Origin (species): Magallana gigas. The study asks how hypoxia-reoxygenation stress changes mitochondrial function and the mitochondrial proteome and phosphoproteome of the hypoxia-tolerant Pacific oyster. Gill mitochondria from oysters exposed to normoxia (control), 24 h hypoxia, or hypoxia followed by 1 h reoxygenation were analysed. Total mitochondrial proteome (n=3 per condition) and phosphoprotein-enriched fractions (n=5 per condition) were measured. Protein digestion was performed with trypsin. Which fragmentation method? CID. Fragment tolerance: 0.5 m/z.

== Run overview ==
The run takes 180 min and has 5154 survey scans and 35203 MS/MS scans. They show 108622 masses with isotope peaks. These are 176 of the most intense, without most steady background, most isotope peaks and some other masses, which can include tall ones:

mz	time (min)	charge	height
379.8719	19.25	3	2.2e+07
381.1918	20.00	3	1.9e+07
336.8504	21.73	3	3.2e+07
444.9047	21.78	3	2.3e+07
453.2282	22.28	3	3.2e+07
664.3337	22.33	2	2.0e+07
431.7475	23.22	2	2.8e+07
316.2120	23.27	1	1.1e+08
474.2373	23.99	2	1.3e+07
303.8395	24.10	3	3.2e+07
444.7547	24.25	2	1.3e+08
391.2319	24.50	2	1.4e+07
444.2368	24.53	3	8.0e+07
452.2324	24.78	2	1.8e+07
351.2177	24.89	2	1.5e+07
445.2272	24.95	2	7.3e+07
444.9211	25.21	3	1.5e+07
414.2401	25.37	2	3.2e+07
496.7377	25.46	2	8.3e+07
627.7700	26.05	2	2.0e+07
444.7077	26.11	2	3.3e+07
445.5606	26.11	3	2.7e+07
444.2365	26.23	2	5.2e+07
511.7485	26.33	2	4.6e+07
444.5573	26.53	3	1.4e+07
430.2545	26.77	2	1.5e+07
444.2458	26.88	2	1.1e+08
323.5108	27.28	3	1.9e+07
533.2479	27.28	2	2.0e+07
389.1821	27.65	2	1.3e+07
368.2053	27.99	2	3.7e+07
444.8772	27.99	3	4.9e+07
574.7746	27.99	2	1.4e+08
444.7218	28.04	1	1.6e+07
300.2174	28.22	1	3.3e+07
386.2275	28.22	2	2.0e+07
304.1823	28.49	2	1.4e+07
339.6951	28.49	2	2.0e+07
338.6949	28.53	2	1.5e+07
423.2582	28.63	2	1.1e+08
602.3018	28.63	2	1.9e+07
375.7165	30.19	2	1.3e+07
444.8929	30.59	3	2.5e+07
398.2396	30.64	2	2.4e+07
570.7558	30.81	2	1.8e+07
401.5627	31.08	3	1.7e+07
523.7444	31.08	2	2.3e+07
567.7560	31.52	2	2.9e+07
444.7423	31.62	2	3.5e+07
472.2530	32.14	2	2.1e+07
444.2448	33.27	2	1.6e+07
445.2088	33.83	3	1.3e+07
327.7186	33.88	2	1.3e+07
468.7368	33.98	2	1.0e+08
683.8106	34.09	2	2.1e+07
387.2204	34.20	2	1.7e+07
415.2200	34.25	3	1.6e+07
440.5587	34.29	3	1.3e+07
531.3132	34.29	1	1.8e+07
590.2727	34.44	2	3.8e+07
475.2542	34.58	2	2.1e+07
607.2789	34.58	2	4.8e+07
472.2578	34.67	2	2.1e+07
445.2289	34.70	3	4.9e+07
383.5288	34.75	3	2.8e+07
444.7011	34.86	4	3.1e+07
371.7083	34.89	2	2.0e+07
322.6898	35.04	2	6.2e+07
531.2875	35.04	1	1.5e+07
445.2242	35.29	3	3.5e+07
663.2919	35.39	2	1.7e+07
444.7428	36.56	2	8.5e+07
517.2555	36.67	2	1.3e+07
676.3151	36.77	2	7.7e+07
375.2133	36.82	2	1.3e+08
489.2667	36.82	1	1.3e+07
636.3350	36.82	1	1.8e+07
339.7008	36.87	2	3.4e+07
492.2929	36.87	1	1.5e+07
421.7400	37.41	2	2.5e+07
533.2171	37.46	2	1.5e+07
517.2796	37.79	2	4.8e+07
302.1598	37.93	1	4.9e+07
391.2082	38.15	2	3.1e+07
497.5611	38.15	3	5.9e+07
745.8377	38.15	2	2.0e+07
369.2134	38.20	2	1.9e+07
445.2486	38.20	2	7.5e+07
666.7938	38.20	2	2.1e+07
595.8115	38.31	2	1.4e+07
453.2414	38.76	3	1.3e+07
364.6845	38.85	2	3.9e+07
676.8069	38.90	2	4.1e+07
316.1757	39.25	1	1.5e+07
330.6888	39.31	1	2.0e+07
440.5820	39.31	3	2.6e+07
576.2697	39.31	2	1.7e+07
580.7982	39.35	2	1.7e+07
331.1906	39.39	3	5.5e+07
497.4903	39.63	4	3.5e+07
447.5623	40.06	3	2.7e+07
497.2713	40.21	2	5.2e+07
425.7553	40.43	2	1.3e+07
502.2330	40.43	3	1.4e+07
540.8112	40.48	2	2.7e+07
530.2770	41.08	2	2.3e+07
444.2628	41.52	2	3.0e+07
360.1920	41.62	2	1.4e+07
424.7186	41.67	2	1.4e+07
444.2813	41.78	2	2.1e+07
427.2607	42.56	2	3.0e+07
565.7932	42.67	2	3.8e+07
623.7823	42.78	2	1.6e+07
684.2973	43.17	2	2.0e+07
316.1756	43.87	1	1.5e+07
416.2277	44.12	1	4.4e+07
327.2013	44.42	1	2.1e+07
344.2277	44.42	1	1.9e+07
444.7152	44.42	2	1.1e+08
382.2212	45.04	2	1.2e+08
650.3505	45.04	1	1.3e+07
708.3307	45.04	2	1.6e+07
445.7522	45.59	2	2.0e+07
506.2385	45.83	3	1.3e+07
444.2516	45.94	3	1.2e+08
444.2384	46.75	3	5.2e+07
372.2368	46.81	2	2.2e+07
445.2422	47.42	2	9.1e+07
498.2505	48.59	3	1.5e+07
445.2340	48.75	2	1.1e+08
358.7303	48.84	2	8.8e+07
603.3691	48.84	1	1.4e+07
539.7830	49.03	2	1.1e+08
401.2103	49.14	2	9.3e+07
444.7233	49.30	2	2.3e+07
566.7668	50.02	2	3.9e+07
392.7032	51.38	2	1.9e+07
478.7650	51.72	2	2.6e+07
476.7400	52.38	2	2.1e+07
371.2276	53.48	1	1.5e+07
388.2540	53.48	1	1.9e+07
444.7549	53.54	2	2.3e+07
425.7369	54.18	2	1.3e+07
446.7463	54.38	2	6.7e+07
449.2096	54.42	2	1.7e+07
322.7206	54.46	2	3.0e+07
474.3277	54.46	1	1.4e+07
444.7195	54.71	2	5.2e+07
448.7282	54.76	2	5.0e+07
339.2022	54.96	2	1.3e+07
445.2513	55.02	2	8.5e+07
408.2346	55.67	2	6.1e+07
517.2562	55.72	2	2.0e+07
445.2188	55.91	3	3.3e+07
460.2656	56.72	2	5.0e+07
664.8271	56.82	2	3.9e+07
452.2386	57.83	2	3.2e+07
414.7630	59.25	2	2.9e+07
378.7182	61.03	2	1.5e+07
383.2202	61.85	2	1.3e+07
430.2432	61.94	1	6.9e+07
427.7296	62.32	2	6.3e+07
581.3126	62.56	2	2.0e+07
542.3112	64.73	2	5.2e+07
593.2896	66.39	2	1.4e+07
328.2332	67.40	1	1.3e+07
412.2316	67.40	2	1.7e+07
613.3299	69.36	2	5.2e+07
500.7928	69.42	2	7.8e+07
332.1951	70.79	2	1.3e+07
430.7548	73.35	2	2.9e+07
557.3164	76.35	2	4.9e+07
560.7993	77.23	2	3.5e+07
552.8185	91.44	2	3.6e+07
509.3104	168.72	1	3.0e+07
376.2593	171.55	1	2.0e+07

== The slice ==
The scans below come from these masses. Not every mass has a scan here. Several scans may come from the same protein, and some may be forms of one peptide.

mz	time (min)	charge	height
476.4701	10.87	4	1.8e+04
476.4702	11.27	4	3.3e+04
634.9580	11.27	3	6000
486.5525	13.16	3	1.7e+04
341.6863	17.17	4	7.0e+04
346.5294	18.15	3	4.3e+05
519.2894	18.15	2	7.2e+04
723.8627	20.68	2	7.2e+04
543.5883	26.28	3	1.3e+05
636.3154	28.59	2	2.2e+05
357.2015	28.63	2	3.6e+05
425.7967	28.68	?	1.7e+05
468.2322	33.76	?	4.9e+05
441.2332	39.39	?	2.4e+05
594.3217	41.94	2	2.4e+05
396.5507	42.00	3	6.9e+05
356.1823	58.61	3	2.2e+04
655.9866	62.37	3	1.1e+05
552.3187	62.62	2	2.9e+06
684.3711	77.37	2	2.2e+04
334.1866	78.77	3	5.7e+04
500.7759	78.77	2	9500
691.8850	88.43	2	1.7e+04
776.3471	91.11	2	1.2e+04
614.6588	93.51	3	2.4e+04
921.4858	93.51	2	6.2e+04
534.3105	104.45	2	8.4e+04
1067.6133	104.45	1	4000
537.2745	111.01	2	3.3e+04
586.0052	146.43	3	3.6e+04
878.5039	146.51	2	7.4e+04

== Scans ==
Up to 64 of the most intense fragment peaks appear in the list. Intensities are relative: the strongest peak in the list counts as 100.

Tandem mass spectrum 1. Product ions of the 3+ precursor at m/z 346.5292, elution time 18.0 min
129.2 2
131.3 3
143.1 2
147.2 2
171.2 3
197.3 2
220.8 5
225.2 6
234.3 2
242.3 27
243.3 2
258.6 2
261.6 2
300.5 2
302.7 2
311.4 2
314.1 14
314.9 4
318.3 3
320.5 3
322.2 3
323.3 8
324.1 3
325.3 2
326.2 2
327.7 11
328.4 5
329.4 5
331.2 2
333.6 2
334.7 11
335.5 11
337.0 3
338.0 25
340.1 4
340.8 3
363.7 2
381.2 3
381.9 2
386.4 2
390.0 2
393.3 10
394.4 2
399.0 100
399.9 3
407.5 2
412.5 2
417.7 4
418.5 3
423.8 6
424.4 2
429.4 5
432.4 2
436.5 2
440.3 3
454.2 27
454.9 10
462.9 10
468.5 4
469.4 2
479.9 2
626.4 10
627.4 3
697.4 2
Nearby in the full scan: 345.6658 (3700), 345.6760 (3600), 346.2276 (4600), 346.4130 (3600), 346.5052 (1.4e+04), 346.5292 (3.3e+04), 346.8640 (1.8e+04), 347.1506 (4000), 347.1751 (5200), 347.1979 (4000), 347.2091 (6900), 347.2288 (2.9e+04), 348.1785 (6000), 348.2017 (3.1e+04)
ID: LQVAGEVHGK
P(correct): 99%
Not ruled out: -
Source protein: Calcium-binding mitochondrial carrier protein Aralar1 (CGI_10018434, K1QSK4, Magallana gigas)
Annotated peaks: y4 = 440.3, y6 = 626.4, y6 2+ = 314.1, y8 2+ = 399.0, y9 2+ = 462.9, b2 = 242.3, b8 2+ = 417.7, b3-H2O or y3-H2O = 323.3, y9-NH3 2+ or y9-H2O 2+ = 454.2, y6 13C = 627.4

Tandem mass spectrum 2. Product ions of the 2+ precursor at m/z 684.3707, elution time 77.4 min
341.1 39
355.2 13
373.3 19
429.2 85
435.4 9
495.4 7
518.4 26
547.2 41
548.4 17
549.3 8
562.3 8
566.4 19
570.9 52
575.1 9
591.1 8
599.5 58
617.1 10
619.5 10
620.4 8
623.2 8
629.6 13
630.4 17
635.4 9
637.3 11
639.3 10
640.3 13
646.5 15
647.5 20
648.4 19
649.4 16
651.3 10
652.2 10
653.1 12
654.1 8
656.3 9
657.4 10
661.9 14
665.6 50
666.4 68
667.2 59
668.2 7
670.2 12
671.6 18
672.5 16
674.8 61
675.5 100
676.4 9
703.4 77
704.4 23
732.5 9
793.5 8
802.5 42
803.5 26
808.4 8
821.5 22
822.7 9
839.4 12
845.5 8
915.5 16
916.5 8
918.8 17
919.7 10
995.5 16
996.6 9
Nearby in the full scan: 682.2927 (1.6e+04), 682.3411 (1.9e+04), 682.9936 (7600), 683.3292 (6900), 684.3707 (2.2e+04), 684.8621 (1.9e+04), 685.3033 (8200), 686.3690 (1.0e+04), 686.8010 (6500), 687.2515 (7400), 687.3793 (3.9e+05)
ID: GLGPQLVGVC(+71.04)PEK
P(correct): 75%
Not ruled out: anything else (25%)
Source protein: Calcium-binding mitochondrial carrier protein Aralar1 (CGI_10018434, K1QSK4, Magallana gigas), if the peptide is right
Annotated peaks: y3 = 373.3, y4 = 547.2, y5 = 646.5, y6 = 703.4, y7 = 802.5, y8 = 915.5, y10 2+ = 570.9, y11 2+ = 599.5, b6 = 566.4, b7 = 665.6, b9 = 821.5, b10 = 995.5, a9 = 793.5, precursor-H2O 2+ = 675.5, y8 13C = 916.5, b10 13C = 996.6

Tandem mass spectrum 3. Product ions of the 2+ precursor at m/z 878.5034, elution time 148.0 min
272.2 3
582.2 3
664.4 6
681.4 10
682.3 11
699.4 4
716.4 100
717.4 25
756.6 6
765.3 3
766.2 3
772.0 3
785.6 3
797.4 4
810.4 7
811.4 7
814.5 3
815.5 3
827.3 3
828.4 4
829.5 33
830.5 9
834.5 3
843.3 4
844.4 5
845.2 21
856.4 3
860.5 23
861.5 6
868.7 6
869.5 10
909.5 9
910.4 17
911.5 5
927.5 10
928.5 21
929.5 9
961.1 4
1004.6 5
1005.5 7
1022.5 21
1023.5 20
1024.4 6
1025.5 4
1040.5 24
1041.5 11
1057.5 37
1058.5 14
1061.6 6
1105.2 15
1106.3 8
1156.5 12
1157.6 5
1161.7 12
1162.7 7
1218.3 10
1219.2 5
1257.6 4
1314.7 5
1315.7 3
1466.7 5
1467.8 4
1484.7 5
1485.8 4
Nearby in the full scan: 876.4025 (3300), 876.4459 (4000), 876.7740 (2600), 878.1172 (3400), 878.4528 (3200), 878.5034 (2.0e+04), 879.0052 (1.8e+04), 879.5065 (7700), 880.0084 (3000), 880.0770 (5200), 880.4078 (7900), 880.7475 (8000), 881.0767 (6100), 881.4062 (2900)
ID: LLNTGTVEVIPFTVPR
P(correct): 99%
Not ruled out: -
Source protein: Coronin (A0A8W8KCS6, Magallana gigas)
Annotated peaks: y2 = 272.2, y6 = 716.4, y7 = 829.5, y8 = 928.5, y9 = 1057.5, y10 = 1156.5, y11 = 1257.6, y12 = 1314.7, y14 2+ = 765.3, b8 = 828.4, b9 = 927.5, b10 = 1040.5, b14 = 1484.7, b6-H2O = 582.2, b7-H2O = 681.4, b7-NH3 = 682.3, b8-H2O = 810.4, b9-H2O = 909.5, b9-NH3 = 910.4, b10-H2O = 1022.5, b14-H2O = 1466.7, precursor-H2O 2+ = 869.5, y6 13C = 717.4, y7 13C = 830.5, y8 13C = 929.5, b10 13C = 1041.5, y9 13C = 1058.5, y10 13C = 1157.6, y12 13C = 1315.7, b14 13C = 1485.8

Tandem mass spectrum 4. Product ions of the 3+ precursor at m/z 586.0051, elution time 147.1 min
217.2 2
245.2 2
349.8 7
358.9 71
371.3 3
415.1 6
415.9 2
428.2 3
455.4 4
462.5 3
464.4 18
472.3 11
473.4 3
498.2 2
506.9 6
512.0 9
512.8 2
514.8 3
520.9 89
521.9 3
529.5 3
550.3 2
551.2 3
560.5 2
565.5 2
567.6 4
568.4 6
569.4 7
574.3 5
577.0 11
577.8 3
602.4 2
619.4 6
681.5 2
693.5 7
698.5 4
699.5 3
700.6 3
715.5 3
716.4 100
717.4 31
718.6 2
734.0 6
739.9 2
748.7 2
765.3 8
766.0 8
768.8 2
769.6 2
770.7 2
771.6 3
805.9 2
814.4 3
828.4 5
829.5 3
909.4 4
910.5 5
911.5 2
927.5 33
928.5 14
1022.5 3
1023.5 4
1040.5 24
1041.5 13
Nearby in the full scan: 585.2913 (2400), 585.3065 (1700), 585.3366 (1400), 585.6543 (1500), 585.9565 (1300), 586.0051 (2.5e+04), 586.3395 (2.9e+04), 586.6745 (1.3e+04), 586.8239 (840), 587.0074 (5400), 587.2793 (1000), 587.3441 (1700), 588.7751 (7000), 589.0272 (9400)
The same neutral mass as scan 3, at another charge. The peaks in common include scan 3's b8, b9, y6 and y14 2+.
ID: LLNTGTVEVIPFTVPR
P(correct): 99%
Not ruled out: -
Source protein: Coronin (A0A8W8KCS6, Magallana gigas)
Annotated peaks: y3 = 371.3, y4 = 472.3, y5 = 619.4, y6 = 716.4, y6 2+ = 358.9, y9 2+ = 529.5, y14 2+ = 765.3, b8 = 828.4, b9 = 927.5, b9 2+ = 464.4, b10 2+ = 520.9, b11 2+ = 569.4, b13 2+ = 693.5, b7-H2O = 681.5, b10-H2O = 1022.5, b10-NH3 = 1023.5, b10-H2O 2+ = 512.0, b10 or y9-NH3 = 1040.5, y4 13C = 473.4, y6 13C = 717.4

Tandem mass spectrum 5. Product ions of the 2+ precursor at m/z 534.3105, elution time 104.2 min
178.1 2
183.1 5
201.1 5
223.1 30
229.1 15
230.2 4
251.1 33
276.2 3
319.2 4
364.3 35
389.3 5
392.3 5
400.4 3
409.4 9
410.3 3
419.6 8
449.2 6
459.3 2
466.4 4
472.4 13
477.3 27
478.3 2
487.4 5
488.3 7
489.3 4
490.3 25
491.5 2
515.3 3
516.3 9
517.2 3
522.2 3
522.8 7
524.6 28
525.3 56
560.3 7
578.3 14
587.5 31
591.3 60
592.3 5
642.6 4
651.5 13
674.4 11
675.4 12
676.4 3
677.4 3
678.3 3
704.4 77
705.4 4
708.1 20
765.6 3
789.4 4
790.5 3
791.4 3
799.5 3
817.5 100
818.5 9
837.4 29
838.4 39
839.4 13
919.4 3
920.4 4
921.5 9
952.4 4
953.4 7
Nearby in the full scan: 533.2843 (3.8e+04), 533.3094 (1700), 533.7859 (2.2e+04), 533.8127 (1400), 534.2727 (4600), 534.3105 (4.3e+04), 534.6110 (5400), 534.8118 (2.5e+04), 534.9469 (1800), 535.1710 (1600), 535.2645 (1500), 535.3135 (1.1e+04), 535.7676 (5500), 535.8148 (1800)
ID: SYLLTPFVK
P(correct): 99%
Not ruled out: -
Source protein: Calcium-binding mitochondrial carrier protein Aralar1 (CGI_10018434, K1QSK4, Magallana gigas)
Annotated peaks: y4 = 490.3, y5 = 591.3, y6 = 704.4, y7 = 817.5, y7 2+ = 409.4, b2 = 251.1, b3 = 364.3, b4 = 477.3, b5 = 578.3, b6 = 675.4, b8 = 921.5, y2-NH3 = 229.1, y7-H2O = 799.5, b4-H2O = 459.3, b5-H2O = 560.3, a2 = 223.1, precursor-H2O 2+ = 525.3, b4 13C = 478.3, y4 13C = 491.5, y5 13C = 592.3, b6 13C = 676.4, y6 13C = 705.4, y7 13C = 818.5

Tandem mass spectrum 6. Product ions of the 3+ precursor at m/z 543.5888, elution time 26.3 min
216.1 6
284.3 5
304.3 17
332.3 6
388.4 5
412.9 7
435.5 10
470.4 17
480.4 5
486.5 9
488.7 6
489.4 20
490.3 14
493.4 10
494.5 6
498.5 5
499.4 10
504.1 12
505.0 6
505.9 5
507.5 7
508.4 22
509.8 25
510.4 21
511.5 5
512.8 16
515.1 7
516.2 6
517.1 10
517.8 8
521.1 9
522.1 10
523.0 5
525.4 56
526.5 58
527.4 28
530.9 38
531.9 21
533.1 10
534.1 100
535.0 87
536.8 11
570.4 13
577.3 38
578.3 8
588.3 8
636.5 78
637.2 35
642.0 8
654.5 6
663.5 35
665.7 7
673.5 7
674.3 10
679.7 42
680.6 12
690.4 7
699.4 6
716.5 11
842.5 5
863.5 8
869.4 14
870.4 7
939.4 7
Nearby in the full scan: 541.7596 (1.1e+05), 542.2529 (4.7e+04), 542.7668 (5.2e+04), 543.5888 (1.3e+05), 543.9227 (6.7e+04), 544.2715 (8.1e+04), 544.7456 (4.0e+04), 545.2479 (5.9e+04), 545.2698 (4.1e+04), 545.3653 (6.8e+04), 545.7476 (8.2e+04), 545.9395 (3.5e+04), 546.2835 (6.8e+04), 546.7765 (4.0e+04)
ID: SKDHAVGEDISADER
P(correct): 85%
Not ruled out: anything else (15%)
Source protein: Disks large-like protein 1 (A0A8W8IR75, Magallana gigas)
Annotated peaks: y2 = 304.3, y5 = 577.3, y6 = 690.4, b2 = 216.1, b8 2+ = 412.9, b9 = 939.4, b9 2+ = 470.4, b10 2+ = 526.5, b11 2+ = 570.4, b13 2+ = 663.5, y6-NH3 = 673.5, y5 13C = 578.3

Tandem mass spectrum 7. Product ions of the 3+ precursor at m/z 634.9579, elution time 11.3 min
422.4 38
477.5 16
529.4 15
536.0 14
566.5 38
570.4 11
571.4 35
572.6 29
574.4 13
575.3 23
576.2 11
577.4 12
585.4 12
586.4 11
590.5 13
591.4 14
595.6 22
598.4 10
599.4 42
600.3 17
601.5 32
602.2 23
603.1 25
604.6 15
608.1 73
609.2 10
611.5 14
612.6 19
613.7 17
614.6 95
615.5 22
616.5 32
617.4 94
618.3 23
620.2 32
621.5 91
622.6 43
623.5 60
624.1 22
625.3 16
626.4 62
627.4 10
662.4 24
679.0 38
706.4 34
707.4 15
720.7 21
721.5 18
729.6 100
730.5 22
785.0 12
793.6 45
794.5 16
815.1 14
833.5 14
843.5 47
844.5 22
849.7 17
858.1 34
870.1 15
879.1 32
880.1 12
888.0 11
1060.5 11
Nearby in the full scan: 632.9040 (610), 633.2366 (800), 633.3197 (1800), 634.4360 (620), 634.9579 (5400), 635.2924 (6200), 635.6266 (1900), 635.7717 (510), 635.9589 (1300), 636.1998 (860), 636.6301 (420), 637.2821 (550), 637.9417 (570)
ID: TSEKTN(+0.98)GNVQHMNANEK
P(correct): 95%
Not ruled out: -
Source protein: Disks large-like protein 1 (A0A8W8IR75, Magallana gigas)
Annotated peaks: y5 = 575.3, y6 = 706.4, y7 = 843.5, y7 2+ = 422.4, y9 2+ = 536.0, y11 2+ = 621.5, y12 2+ = 679.0, y13 2+ = 729.6, y14 2+ = 793.6, y15 2+ = 858.1, y16 3+ = 601.5, b6 = 662.4, b8 = 833.5, b10 = 1060.5, b11 2+ = 599.4, b16 2+ = 879.1, y5 13C = 576.2, y6 13C = 707.4, y7 13C = 844.5

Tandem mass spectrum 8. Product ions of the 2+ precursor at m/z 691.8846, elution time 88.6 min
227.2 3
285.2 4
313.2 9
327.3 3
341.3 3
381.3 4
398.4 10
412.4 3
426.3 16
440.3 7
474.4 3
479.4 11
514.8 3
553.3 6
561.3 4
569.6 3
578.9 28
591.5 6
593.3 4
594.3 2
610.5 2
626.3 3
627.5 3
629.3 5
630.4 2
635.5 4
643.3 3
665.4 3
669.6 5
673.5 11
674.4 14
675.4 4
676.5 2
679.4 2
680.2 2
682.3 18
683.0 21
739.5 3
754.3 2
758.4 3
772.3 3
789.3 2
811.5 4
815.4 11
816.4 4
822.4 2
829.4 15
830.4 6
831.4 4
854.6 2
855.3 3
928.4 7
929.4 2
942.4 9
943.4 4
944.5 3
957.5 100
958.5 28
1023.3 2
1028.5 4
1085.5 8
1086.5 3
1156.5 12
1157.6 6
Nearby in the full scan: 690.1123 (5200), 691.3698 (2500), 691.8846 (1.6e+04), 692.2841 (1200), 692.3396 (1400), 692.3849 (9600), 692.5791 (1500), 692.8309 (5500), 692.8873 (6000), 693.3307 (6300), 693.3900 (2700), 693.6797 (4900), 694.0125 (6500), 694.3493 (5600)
ID: ILAGAPADLSGELR
P(correct): 99%
Not ruled out: -
Source protein: Disks large-like protein 1 (A0A8W8IR75, Magallana gigas)
Annotated peaks: y4 = 474.4, y5 = 561.3, y6 = 674.4, y9 = 957.5, y9 2+ = 479.4, y10 = 1028.5, y10 2+ = 514.8, y11 = 1085.5, y12 = 1156.5, y12 2+ = 578.9, b2 = 227.2, b5 = 426.3, b7 = 594.3, b9 = 822.4, y7-NH3 = 772.3, a4 = 327.3, a5 = 398.4, precursor-H2O 2+ = 683.0, y6 13C = 675.4, y9 13C = 958.5, y11 13C = 1086.5, y12 13C = 1157.6

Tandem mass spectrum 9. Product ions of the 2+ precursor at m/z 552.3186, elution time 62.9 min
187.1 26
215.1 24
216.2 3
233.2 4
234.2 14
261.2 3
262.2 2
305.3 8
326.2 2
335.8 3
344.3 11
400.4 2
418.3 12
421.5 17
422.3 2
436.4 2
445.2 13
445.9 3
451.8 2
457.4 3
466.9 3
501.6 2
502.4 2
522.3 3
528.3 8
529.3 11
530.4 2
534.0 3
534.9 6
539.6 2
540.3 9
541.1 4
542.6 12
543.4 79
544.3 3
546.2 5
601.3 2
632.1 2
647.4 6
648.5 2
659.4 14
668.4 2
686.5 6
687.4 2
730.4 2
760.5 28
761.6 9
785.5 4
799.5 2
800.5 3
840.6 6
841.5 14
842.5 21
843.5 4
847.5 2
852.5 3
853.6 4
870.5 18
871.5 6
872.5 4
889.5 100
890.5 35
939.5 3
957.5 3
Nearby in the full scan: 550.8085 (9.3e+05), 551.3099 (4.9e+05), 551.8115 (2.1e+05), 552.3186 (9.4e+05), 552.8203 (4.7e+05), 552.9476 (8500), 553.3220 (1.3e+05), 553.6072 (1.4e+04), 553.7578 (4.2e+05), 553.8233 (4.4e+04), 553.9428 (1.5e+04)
ID: TLETLQIASK
P(correct): 99%
Not ruled out: -
Source protein: Disks large-like protein 1 (A0A8W8IR75, Magallana gigas)
Annotated peaks: y2 = 234.2, y3 = 305.3, y4 = 418.3, y6 = 659.4, y7 = 760.5, y8 = 889.5, b2 = 215.1, b3 = 344.3, b4 = 445.2, b6 = 686.5, b7 = 799.5, b8 = 870.5, b9 = 957.5, y5-H2O = 528.3, y5-NH3 = 529.3, b3-H2O = 326.2, b5-H2O = 540.3, b6-H2O = 668.4, b8-H2O = 852.5, b8-NH3 = 853.6, b9-H2O = 939.5, a2 = 187.1, precursor-H2O 2+ = 543.4, b5-H2O 13C = 541.1, b6 13C = 687.4, y7 13C = 761.6, y8 13C = 890.5

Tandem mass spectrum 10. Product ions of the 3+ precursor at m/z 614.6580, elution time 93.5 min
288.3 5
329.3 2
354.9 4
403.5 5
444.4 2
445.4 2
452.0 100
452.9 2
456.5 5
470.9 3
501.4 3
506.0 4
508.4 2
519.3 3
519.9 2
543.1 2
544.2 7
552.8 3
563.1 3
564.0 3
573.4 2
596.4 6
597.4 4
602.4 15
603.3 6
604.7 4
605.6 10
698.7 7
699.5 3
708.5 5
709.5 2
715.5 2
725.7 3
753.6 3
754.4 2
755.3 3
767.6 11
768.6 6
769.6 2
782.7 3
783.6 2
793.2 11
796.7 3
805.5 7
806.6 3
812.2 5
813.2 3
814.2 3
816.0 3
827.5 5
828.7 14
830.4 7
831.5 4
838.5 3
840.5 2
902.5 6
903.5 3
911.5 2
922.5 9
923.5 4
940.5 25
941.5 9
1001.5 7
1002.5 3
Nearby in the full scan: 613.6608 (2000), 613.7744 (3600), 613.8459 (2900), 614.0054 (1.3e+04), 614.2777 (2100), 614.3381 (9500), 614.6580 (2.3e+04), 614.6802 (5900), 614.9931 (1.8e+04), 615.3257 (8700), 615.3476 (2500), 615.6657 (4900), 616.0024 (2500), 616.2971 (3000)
ID: SVAPVDEELPPPPPELR
P(correct): 99%
Not ruled out: -
Source protein: Disks large-like protein 1 (A0A8W8IR75, Magallana gigas)
Annotated peaks: y2 = 288.3, y6 = 708.5, y7 = 805.5, y8 = 902.5, y8 2+ = 452.0, y9 2+ = 508.4, y14 2+ = 793.2, y15 2+ = 828.7, b8 = 827.5, b9 = 940.5, b9-H2O = 922.5, y6 13C = 709.5, y7 13C = 806.6, y8 13C = 903.5, b9-H2O 13C = 923.5, b9 13C = 941.5

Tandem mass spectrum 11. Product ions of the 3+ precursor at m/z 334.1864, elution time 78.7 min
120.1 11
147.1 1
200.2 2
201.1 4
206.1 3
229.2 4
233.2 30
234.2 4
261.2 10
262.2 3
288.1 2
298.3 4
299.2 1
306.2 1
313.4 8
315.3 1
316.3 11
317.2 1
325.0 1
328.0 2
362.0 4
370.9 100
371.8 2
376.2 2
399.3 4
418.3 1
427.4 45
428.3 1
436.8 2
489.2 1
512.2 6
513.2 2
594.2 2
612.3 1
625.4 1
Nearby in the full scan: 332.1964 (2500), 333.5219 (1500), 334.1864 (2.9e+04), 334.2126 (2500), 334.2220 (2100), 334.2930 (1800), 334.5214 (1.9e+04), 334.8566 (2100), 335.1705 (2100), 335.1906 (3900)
ID: FIDLLHDK
P(correct): 99%
Not ruled out: -
Source protein: S-adenosyl-L-methionine-dependent tRNA 4-demethylwyosine synthase TYW1 (A0A8W8NGH1, Magallana gigas)
Annotated peaks: y3 = 399.3, y4 = 512.2, y5 2+ = 313.4, y6 2+ = 370.9, y7 2+ = 427.4, b2 = 261.2, a2 = 233.2, F immonium = 120.1, y4 13C = 513.2

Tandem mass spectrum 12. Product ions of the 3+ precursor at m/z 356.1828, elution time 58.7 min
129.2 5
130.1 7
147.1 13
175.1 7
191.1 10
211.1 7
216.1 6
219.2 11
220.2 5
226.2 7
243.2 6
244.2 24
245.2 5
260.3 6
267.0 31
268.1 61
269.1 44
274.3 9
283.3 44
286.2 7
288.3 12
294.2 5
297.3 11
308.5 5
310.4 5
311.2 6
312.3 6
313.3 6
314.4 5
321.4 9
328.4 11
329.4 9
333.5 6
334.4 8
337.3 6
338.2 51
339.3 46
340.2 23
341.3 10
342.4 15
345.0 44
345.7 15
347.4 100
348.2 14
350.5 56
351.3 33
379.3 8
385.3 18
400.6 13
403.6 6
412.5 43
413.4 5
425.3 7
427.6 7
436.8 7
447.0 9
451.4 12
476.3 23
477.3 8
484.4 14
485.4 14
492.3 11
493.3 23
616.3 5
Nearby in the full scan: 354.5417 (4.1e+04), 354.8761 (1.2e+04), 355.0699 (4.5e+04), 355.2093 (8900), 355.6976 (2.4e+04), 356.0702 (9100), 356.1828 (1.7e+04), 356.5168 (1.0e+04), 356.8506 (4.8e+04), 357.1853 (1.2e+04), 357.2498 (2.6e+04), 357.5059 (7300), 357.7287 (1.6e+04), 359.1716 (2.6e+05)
ID: GWKDEIYR
P(correct): 35%
Not ruled out: anything else (65%)
Source protein: Mitochondria-eating protein C-terminal domain-containing protein (A0A8W8KQ74, Magallana gigas), if the peptide is right
Annotated peaks: y1 = 175.1, y2 = 338.2, y3 = 451.4, y6 2+ = 412.5, b5 = 616.3, b7 2+ = 447.0, a2 = 216.1, b2 or b4 2+ = 244.2, precursor-H2O 3+ = 350.5

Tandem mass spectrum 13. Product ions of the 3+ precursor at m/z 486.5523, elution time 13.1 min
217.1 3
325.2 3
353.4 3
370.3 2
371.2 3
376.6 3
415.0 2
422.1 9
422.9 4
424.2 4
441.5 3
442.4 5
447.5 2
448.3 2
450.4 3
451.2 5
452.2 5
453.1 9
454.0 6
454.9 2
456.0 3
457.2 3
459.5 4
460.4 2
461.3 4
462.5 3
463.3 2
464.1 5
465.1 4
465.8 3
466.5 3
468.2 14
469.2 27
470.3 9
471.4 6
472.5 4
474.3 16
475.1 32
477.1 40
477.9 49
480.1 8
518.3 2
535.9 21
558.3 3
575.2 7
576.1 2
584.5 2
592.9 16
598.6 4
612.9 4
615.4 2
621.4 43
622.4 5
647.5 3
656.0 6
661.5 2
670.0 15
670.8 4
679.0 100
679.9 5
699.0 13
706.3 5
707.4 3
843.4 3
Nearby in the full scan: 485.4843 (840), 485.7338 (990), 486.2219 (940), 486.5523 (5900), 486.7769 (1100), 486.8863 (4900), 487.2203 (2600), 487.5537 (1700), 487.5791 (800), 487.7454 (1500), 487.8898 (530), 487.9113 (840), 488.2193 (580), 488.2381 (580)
Compared with scan 7, the neutral mass is about 445.22 Da lighter. Shared peaks include scan 7's y5, y6, y7, y7 2+, y9 2+, y11 2+ and y12 2+. Moved by the same mass, divided by the ion's charge: that scan's b6 to 217.1 (b2 here), b10 to 615.4 (b6 here), y16 3+ to 453.1 (y12 3+ here).
ID: TN(+0.98)GNVQHMNANEK
P(correct): 98%
Not ruled out: -
Source protein: Disks large-like protein 1 (A0A8W8IR75, Magallana gigas)
Annotated peaks: y4 = 461.3, y5 = 575.2, y6 = 706.3, y7 = 843.4, y7 2+ = 422.1, y9 2+ = 535.9, y10 2+ = 592.9, y11 2+ = 621.4, y12 2+ = 679.0, y12 3+ = 453.1, b2 = 217.1, b6 = 615.4, y12-H2O 2+ = 670.0, b5-H2O = 469.2, b5-H2O 13C = 470.3, y5 13C = 576.1, y6 13C = 707.4

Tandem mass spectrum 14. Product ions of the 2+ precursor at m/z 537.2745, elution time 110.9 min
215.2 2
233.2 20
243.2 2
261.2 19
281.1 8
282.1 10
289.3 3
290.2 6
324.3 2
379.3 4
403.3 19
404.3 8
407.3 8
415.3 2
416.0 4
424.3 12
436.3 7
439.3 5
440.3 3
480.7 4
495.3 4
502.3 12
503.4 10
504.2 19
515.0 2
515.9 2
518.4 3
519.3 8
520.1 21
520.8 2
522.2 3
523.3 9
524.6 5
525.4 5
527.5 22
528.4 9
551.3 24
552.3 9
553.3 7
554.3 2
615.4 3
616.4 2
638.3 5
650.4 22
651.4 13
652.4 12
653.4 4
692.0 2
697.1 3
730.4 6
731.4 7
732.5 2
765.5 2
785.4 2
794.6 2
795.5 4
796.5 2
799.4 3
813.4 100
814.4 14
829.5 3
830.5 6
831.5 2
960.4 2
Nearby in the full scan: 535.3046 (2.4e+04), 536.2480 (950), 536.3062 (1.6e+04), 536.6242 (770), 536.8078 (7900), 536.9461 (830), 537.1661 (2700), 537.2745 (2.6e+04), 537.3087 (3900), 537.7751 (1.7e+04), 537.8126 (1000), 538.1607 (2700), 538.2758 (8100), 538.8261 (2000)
ID: LFYVDFGGR
P(correct): 99%
Not ruled out: -
Source protein: Calcium-binding mitochondrial carrier protein Aralar1 (CGI_10018434, K1QSK4, Magallana gigas)
Annotated peaks: y3 = 289.3, y4 = 436.3, y5 = 551.3, y6 = 650.4, y7 = 813.4, y8 = 960.4, b2 = 261.2, b3 = 424.3, b4 = 523.3, b5 = 638.3, b6 = 785.4, y2-NH3 = 215.2, y7-H2O = 795.5, b2-H2O = 243.2, a2 = 233.2, a4 = 495.3, y5 13C = 552.3, y7-H2O 13C = 796.5, y7 13C = 814.4

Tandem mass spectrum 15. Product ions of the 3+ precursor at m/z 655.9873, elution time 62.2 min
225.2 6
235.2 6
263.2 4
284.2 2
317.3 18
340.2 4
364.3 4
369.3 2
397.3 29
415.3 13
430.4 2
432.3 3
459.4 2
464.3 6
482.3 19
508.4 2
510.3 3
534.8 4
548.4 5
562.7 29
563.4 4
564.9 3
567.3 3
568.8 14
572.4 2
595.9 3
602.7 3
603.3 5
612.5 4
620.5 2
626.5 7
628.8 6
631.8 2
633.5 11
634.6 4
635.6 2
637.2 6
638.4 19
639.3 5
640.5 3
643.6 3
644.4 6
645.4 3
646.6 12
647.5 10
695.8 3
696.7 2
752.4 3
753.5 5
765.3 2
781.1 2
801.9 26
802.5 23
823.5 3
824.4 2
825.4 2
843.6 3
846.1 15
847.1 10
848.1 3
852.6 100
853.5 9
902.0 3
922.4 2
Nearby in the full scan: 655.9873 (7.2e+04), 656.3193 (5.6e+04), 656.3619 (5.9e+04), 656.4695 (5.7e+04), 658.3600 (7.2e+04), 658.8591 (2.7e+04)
ID: YVTPDGEEEGM(+15.99)GIIPSKK
P(correct): 99%
Not ruled out: -
Source protein: Disks large-like protein 1 (A0A8W8IR75, Magallana gigas)
Annotated peaks: y4 = 459.4, y5 = 572.4, y14 2+ = 753.5, y15 2+ = 801.9, y16 2+ = 852.6, y16 3+ = 568.8, b2 = 263.2, b3 = 364.3, b6 = 633.5, b6 2+ = 317.3, b16 2+ = 846.1, a2 = 235.2, b6 13C = 634.6

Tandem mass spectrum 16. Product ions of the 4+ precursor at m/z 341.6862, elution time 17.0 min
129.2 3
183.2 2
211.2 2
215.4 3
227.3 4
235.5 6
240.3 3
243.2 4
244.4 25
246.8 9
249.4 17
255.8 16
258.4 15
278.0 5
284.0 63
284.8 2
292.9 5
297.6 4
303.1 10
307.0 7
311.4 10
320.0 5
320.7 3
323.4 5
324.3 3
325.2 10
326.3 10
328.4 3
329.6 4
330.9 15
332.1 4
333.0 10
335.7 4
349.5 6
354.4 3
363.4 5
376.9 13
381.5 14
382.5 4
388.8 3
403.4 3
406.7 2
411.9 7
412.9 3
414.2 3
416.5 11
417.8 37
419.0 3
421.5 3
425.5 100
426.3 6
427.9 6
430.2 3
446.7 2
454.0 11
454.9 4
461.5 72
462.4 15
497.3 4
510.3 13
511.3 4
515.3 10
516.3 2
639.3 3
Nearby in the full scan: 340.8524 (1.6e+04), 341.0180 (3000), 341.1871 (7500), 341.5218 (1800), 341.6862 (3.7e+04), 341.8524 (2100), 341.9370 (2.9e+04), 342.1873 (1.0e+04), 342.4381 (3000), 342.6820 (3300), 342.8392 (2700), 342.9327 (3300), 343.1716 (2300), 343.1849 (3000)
ID: LKDTGPIEPEHK
P(correct): 99%
Not ruled out: -
Source protein: Ras-related protein Rab-6B (CGI_10018089, K1R4F7, Magallana gigas)
Annotated peaks: y2 = 284.0, y4 = 510.3, y4 2+ = 255.8, y5 = 639.3, y6 2+ = 376.9, y7 2+ = 425.5, y8 2+ = 454.0, y8 3+ = 303.1, y11 3+ = 417.8, b5 = 515.3, b5 2+ = 258.4, y4 13C = 511.3, b5 13C = 516.3

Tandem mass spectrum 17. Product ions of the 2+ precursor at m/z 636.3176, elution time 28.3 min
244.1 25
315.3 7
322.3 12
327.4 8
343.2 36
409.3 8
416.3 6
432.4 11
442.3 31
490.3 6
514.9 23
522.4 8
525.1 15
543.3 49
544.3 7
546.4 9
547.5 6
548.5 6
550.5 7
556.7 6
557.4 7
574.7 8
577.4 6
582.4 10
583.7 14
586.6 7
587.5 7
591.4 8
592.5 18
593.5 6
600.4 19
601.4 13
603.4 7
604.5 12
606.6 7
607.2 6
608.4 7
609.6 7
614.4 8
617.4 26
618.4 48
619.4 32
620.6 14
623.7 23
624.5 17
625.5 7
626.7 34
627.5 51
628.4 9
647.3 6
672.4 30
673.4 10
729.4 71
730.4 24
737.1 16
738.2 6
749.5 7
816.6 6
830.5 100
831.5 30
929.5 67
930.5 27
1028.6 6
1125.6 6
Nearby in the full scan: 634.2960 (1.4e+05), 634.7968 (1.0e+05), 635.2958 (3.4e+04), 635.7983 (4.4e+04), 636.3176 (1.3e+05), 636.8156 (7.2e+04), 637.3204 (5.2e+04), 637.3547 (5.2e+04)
ID: DGAVVTGPNDAQK
P(correct): 99%
Not ruled out: -
Source protein: Integrin alpha first immunoglubulin-like domain-containing protein (A0A8W8MEH1, Magallana gigas)
Annotated peaks: y6 = 672.4, y7 = 729.4, y8 = 830.5, y9 = 929.5, y10 = 1028.6, y10 2+ = 514.9, y11 2+ = 550.5, b3 = 244.1, b4 = 343.2, b5 = 442.3, b6 = 543.3, b7 = 600.4, b12 = 1125.6, b7-H2O = 582.4, a4 = 315.3, precursor-H2O 2+ = 627.5, b6 13C = 544.3, y6 13C = 673.4, y7 13C = 730.4, y8 13C = 831.5, y9 13C = 930.5

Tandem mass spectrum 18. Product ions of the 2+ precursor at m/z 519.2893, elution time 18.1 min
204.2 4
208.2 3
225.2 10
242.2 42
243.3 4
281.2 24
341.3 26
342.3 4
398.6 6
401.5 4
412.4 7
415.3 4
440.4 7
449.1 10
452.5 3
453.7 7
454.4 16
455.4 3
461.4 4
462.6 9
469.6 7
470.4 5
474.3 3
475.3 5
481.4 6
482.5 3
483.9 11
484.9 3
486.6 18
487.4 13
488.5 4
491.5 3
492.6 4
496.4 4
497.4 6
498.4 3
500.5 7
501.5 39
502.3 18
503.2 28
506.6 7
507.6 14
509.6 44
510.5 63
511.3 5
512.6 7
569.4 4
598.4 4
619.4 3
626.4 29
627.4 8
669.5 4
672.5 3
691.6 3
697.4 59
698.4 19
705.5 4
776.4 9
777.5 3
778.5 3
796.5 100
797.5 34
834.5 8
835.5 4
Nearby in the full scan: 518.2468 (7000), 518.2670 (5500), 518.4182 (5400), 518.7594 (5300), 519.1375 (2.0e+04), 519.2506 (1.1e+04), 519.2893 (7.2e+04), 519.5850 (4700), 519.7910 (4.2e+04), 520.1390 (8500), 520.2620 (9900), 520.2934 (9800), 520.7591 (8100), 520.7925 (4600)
Same neutral mass as scan 1, in a different charge state and at about the same time. Recurring here: that scan's b2, y4 and y6.
ID: LQVAGEVHGK
P(correct): 99%
Not ruled out: -
Source protein: Calcium-binding mitochondrial carrier protein Aralar1 (CGI_10018434, K1QSK4, Magallana gigas)
Annotated peaks: y2 = 204.2, y4 = 440.4, y5 = 569.4, y6 = 626.4, y7 = 697.4, y8 = 796.5, b2 = 242.2, b4 = 412.4, b6 = 598.4, b8 = 834.5, y8-H2O = 778.5, b2-NH3 = 225.2, a7 = 669.5, b3 or y3 = 341.3, precursor-H2O 2+ = 510.5, y6 13C = 627.4, y7 13C = 698.4, y8 13C = 797.5, b8 13C = 835.5

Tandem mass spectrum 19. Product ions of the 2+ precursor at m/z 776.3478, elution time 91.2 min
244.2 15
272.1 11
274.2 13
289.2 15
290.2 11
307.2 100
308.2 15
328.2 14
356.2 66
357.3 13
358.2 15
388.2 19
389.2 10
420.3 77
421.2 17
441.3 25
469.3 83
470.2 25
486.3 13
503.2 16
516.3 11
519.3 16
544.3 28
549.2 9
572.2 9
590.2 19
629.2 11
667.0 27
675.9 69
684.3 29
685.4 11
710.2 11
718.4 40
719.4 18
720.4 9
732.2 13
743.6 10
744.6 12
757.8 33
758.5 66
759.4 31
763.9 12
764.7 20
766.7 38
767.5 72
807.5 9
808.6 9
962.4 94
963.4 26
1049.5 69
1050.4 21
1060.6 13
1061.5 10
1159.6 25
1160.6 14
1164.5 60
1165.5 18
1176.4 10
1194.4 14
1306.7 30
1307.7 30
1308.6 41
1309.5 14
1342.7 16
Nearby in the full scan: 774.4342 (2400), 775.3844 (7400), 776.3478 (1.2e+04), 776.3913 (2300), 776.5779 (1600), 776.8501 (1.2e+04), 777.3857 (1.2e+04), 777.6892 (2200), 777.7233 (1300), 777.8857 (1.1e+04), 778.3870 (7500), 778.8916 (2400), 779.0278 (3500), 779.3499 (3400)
ID: NSWDSPFC(+71.04)SVNPK
P(correct): 75%
Not ruled out: anything else (25%)
Source protein: Coronin (A0A8W8KCS6, Magallana gigas), if the peptide is right
Annotated peaks: y2 = 244.2, y3 = 358.2, y5 = 544.3, y6 = 718.4, y8 = 962.4, y9 = 1049.5, y10 = 1164.5, y11 2+ = 675.9, b3 = 388.2, b4 = 503.2, b5 = 590.2, b10 = 1194.4, b11 = 1308.6, b5-H2O = 572.2, b10-H2O = 1176.4, precursor-H2O 2+ = 767.5, y6 13C = 719.4, y8 13C = 963.4, y9 13C = 1050.4, y10 13C = 1165.5, b11 13C = 1309.5

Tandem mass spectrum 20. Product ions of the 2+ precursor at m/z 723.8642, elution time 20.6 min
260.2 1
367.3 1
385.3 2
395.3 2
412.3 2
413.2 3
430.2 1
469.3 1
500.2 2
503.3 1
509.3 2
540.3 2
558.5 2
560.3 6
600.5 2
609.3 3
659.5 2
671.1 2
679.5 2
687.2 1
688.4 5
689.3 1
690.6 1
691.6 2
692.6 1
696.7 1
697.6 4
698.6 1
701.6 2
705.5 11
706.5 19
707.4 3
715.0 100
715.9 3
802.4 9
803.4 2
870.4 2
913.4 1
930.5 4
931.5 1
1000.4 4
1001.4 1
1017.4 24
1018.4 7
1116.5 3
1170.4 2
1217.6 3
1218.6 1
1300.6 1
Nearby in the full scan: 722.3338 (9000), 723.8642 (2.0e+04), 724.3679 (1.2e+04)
ID: QTTVSQNQGNELK
P(correct): 99%
Not ruled out: -
Source protein: Mitochondria-eating protein C-terminal domain-containing protein (A0A8W8KQ74, Magallana gigas)
Annotated peaks: y4 = 503.3, y5 = 560.3, y6 = 688.4, y7 = 802.4, y8 = 930.5, y9 = 1017.4, y10 = 1116.5, y11 = 1217.6, y11 2+ = 609.3, y9-NH3 = 1000.4, y11-H2O 2+ = 600.5, b4-H2O = 412.3, b4-NH3 = 413.2, b8-NH3 = 870.4, b11-NH3 = 1170.4, precursor-H2O 2+ = 715.0, y6 13C = 689.3, y7 13C = 803.4, y8 13C = 931.5, y9-NH3 13C = 1001.4, y9 13C = 1018.4, y11 13C = 1218.6

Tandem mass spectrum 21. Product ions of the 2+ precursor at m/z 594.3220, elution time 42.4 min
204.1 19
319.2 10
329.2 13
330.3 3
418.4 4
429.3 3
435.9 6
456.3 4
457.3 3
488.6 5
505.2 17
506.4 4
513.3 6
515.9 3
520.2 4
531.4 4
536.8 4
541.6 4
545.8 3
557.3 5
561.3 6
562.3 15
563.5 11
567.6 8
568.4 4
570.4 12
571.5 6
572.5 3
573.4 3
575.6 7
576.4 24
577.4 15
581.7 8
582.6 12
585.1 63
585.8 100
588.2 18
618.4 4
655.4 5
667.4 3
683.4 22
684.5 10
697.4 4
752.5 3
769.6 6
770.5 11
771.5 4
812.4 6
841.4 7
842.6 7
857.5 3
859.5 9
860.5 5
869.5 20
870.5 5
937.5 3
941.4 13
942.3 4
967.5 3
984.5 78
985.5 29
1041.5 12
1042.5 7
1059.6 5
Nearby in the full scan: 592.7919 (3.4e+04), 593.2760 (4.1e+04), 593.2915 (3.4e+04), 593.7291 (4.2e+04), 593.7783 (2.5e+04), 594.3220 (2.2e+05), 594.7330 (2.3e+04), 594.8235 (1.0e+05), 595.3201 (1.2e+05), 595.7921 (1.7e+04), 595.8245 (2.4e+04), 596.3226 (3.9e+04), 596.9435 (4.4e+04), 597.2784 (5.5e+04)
ID: RGDQILSVN(+0.98)GK
P(correct): 99%
Not ruled out: -
Source protein: Disks large-like protein 1 (A0A8W8IR75, Magallana gigas)
Annotated peaks: y2 = 204.1, y3 = 319.2, y5 = 505.2, y6 = 618.4, y8 = 859.5, b3 = 329.2, b5 = 570.4, b6 = 683.4, b7 = 770.5, b8 = 869.5, b9 = 984.5, b10 = 1041.5, b7-H2O = 752.5, b9-NH3 = 967.5, a4 = 429.3, a6 = 655.4, precursor-H2O 2+ = 585.1, y5 13C = 506.4, b5 13C = 571.5, b6 13C = 684.5, b7 13C = 771.5, y8 13C = 860.5, b8 13C = 870.5, b9 13C = 985.5, b10 13C = 1042.5

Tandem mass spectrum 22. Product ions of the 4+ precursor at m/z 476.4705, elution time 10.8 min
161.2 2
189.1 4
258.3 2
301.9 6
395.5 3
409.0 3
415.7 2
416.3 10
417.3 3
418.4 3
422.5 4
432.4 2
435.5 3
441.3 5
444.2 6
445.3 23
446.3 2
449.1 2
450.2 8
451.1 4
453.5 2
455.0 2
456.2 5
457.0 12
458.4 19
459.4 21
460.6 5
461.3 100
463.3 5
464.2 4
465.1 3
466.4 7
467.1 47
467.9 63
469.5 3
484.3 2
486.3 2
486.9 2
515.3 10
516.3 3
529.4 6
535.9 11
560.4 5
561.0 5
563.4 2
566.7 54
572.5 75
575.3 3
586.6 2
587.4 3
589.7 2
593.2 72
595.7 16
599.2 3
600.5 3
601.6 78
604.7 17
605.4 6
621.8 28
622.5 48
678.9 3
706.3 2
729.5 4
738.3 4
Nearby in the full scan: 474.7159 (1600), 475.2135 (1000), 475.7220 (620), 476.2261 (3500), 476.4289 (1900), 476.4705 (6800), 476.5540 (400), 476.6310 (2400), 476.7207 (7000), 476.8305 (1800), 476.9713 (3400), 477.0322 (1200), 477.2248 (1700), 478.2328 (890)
Same neutral mass as scan 7, at another charge and at about the same time. A modification may sit on another residue here, which would move the fragments between the two sites. Recurring here: scan 7's y5, y6, y9 2+, y11 2+ and y16 3+.
ID: TSEKTNGN(+0.98)VQHMNANEK
P(correct): 70%
Not ruled out: TSEKTN(+0.98)GNVQHMNANEK (15%); TSEKTNGNVQ(+0.98)HMNANEK (5%)
Localization is not certain.
Source protein: Disks large-like protein 1 (A0A8W8IR75, Magallana gigas)
Annotated peaks (first sequence): y4 = 461.3, y5 = 575.3, y6 = 706.3, y9 2+ = 535.9, y10 2+ = 593.2, y11 2+ = 621.8, y15 3+ = 572.5, y16 3+ = 601.6, b2 = 189.1, b9 2+ = 467.1

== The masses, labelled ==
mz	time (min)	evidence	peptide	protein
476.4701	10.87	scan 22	TSEKTNGN(+0.98)VQHMNANEK (site uncertain)	Disks large-like protein 1 (A0A8W8IR75)
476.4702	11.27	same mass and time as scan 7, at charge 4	TSEKTN(+0.98)GNVQHMNANEK	Disks large-like protein 1 (A0A8W8IR75)
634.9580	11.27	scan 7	TSEKTN(+0.98)GNVQHMNANEK	Disks large-like protein 1 (A0A8W8IR75)
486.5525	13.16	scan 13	TN(+0.98)GNVQHMNANEK	Disks large-like protein 1 (A0A8W8IR75)
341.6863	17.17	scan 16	LKDTGPIEPEHK	Ras-related protein Rab-6B (K1R4F7)
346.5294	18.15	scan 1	LQVAGEVHGK	Calcium-binding mitochondrial carrier protein Aralar1 (K1QSK4)
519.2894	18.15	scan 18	LQVAGEVHGK	Calcium-binding mitochondrial carrier protein Aralar1 (K1QSK4)
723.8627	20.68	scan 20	QTTVSQNQGNELK	Mitochondria-eating protein C-terminal domain-containing protein (A0A8W8KQ74)
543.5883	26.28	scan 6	SKDHAVGEDISADER	Disks large-like protein 1 (A0A8W8IR75)
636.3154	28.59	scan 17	DGAVVTGPNDAQK	Integrin alpha first immunoglubulin-like domain-containing protein (A0A8W8MEH1)
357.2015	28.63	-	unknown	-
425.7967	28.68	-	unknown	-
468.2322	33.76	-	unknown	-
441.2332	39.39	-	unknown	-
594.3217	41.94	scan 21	RGDQILSVN(+0.98)GK	Disks large-like protein 1 (A0A8W8IR75)
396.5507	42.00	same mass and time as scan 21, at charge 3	RGDQILSVN(+0.98)GK	Disks large-like protein 1 (A0A8W8IR75)
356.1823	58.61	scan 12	GWKDEIYR (only a guess)	Mitochondria-eating protein C-terminal domain-containing protein (A0A8W8KQ74), if the peptide is right
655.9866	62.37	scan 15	YVTPDGEEEGM(+15.99)GIIPSKK	Disks large-like protein 1 (A0A8W8IR75)
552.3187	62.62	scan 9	TLETLQIASK	Disks large-like protein 1 (A0A8W8IR75)
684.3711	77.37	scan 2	GLGPQLVGVC(+71.04)PEK (uncertain)	Calcium-binding mitochondrial carrier protein Aralar1 (K1QSK4), if the peptide is right
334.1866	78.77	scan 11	FIDLLHDK	S-adenosyl-L-methionine-dependent tRNA 4-demethylwyosine synthase TYW1 (A0A8W8NGH1)
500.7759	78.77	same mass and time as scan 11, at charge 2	FIDLLHDK	S-adenosyl-L-methionine-dependent tRNA 4-demethylwyosine synthase TYW1 (A0A8W8NGH1)
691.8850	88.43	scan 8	ILAGAPADLSGELR	Disks large-like protein 1 (A0A8W8IR75)
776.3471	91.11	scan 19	NSWDSPFC(+71.04)SVNPK (uncertain)	Coronin (A0A8W8KCS6), if the peptide is right
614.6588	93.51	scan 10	SVAPVDEELPPPPPELR	Disks large-like protein 1 (A0A8W8IR75)
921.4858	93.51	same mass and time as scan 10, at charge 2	SVAPVDEELPPPPPELR	Disks large-like protein 1 (A0A8W8IR75)
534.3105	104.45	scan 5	SYLLTPFVK	Calcium-binding mitochondrial carrier protein Aralar1 (K1QSK4)
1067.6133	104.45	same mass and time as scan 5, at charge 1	SYLLTPFVK	Calcium-binding mitochondrial carrier protein Aralar1 (K1QSK4)
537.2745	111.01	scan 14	LFYVDFGGR	Calcium-binding mitochondrial carrier protein Aralar1 (K1QSK4)
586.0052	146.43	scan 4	LLNTGTVEVIPFTVPR	Coronin (A0A8W8KCS6)
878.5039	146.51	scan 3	LLNTGTVEVIPFTVPR	Coronin (A0A8W8KCS6)

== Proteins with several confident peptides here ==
- Scans 1, 5, 14 and 18: 3 peptides of Calcium-binding mitochondrial carrier protein Aralar1 (CGI_10018434, K1QSK4, Magallana gigas). These scans cover residues 637-645, 903-912 and 1053-1061 of its 1114 residues. Scan 2 may belong here too.
- Scans 6, 7, 8, 9, 10, 13, 15, 21 and 22: 8 peptides of Disks large-like protein 1 (A0A8W8IR75, Magallana gigas). These scans cover residues 71-80, 98-114, 461-485, 591-608, 627-643 and 659-673 of its 891 residues.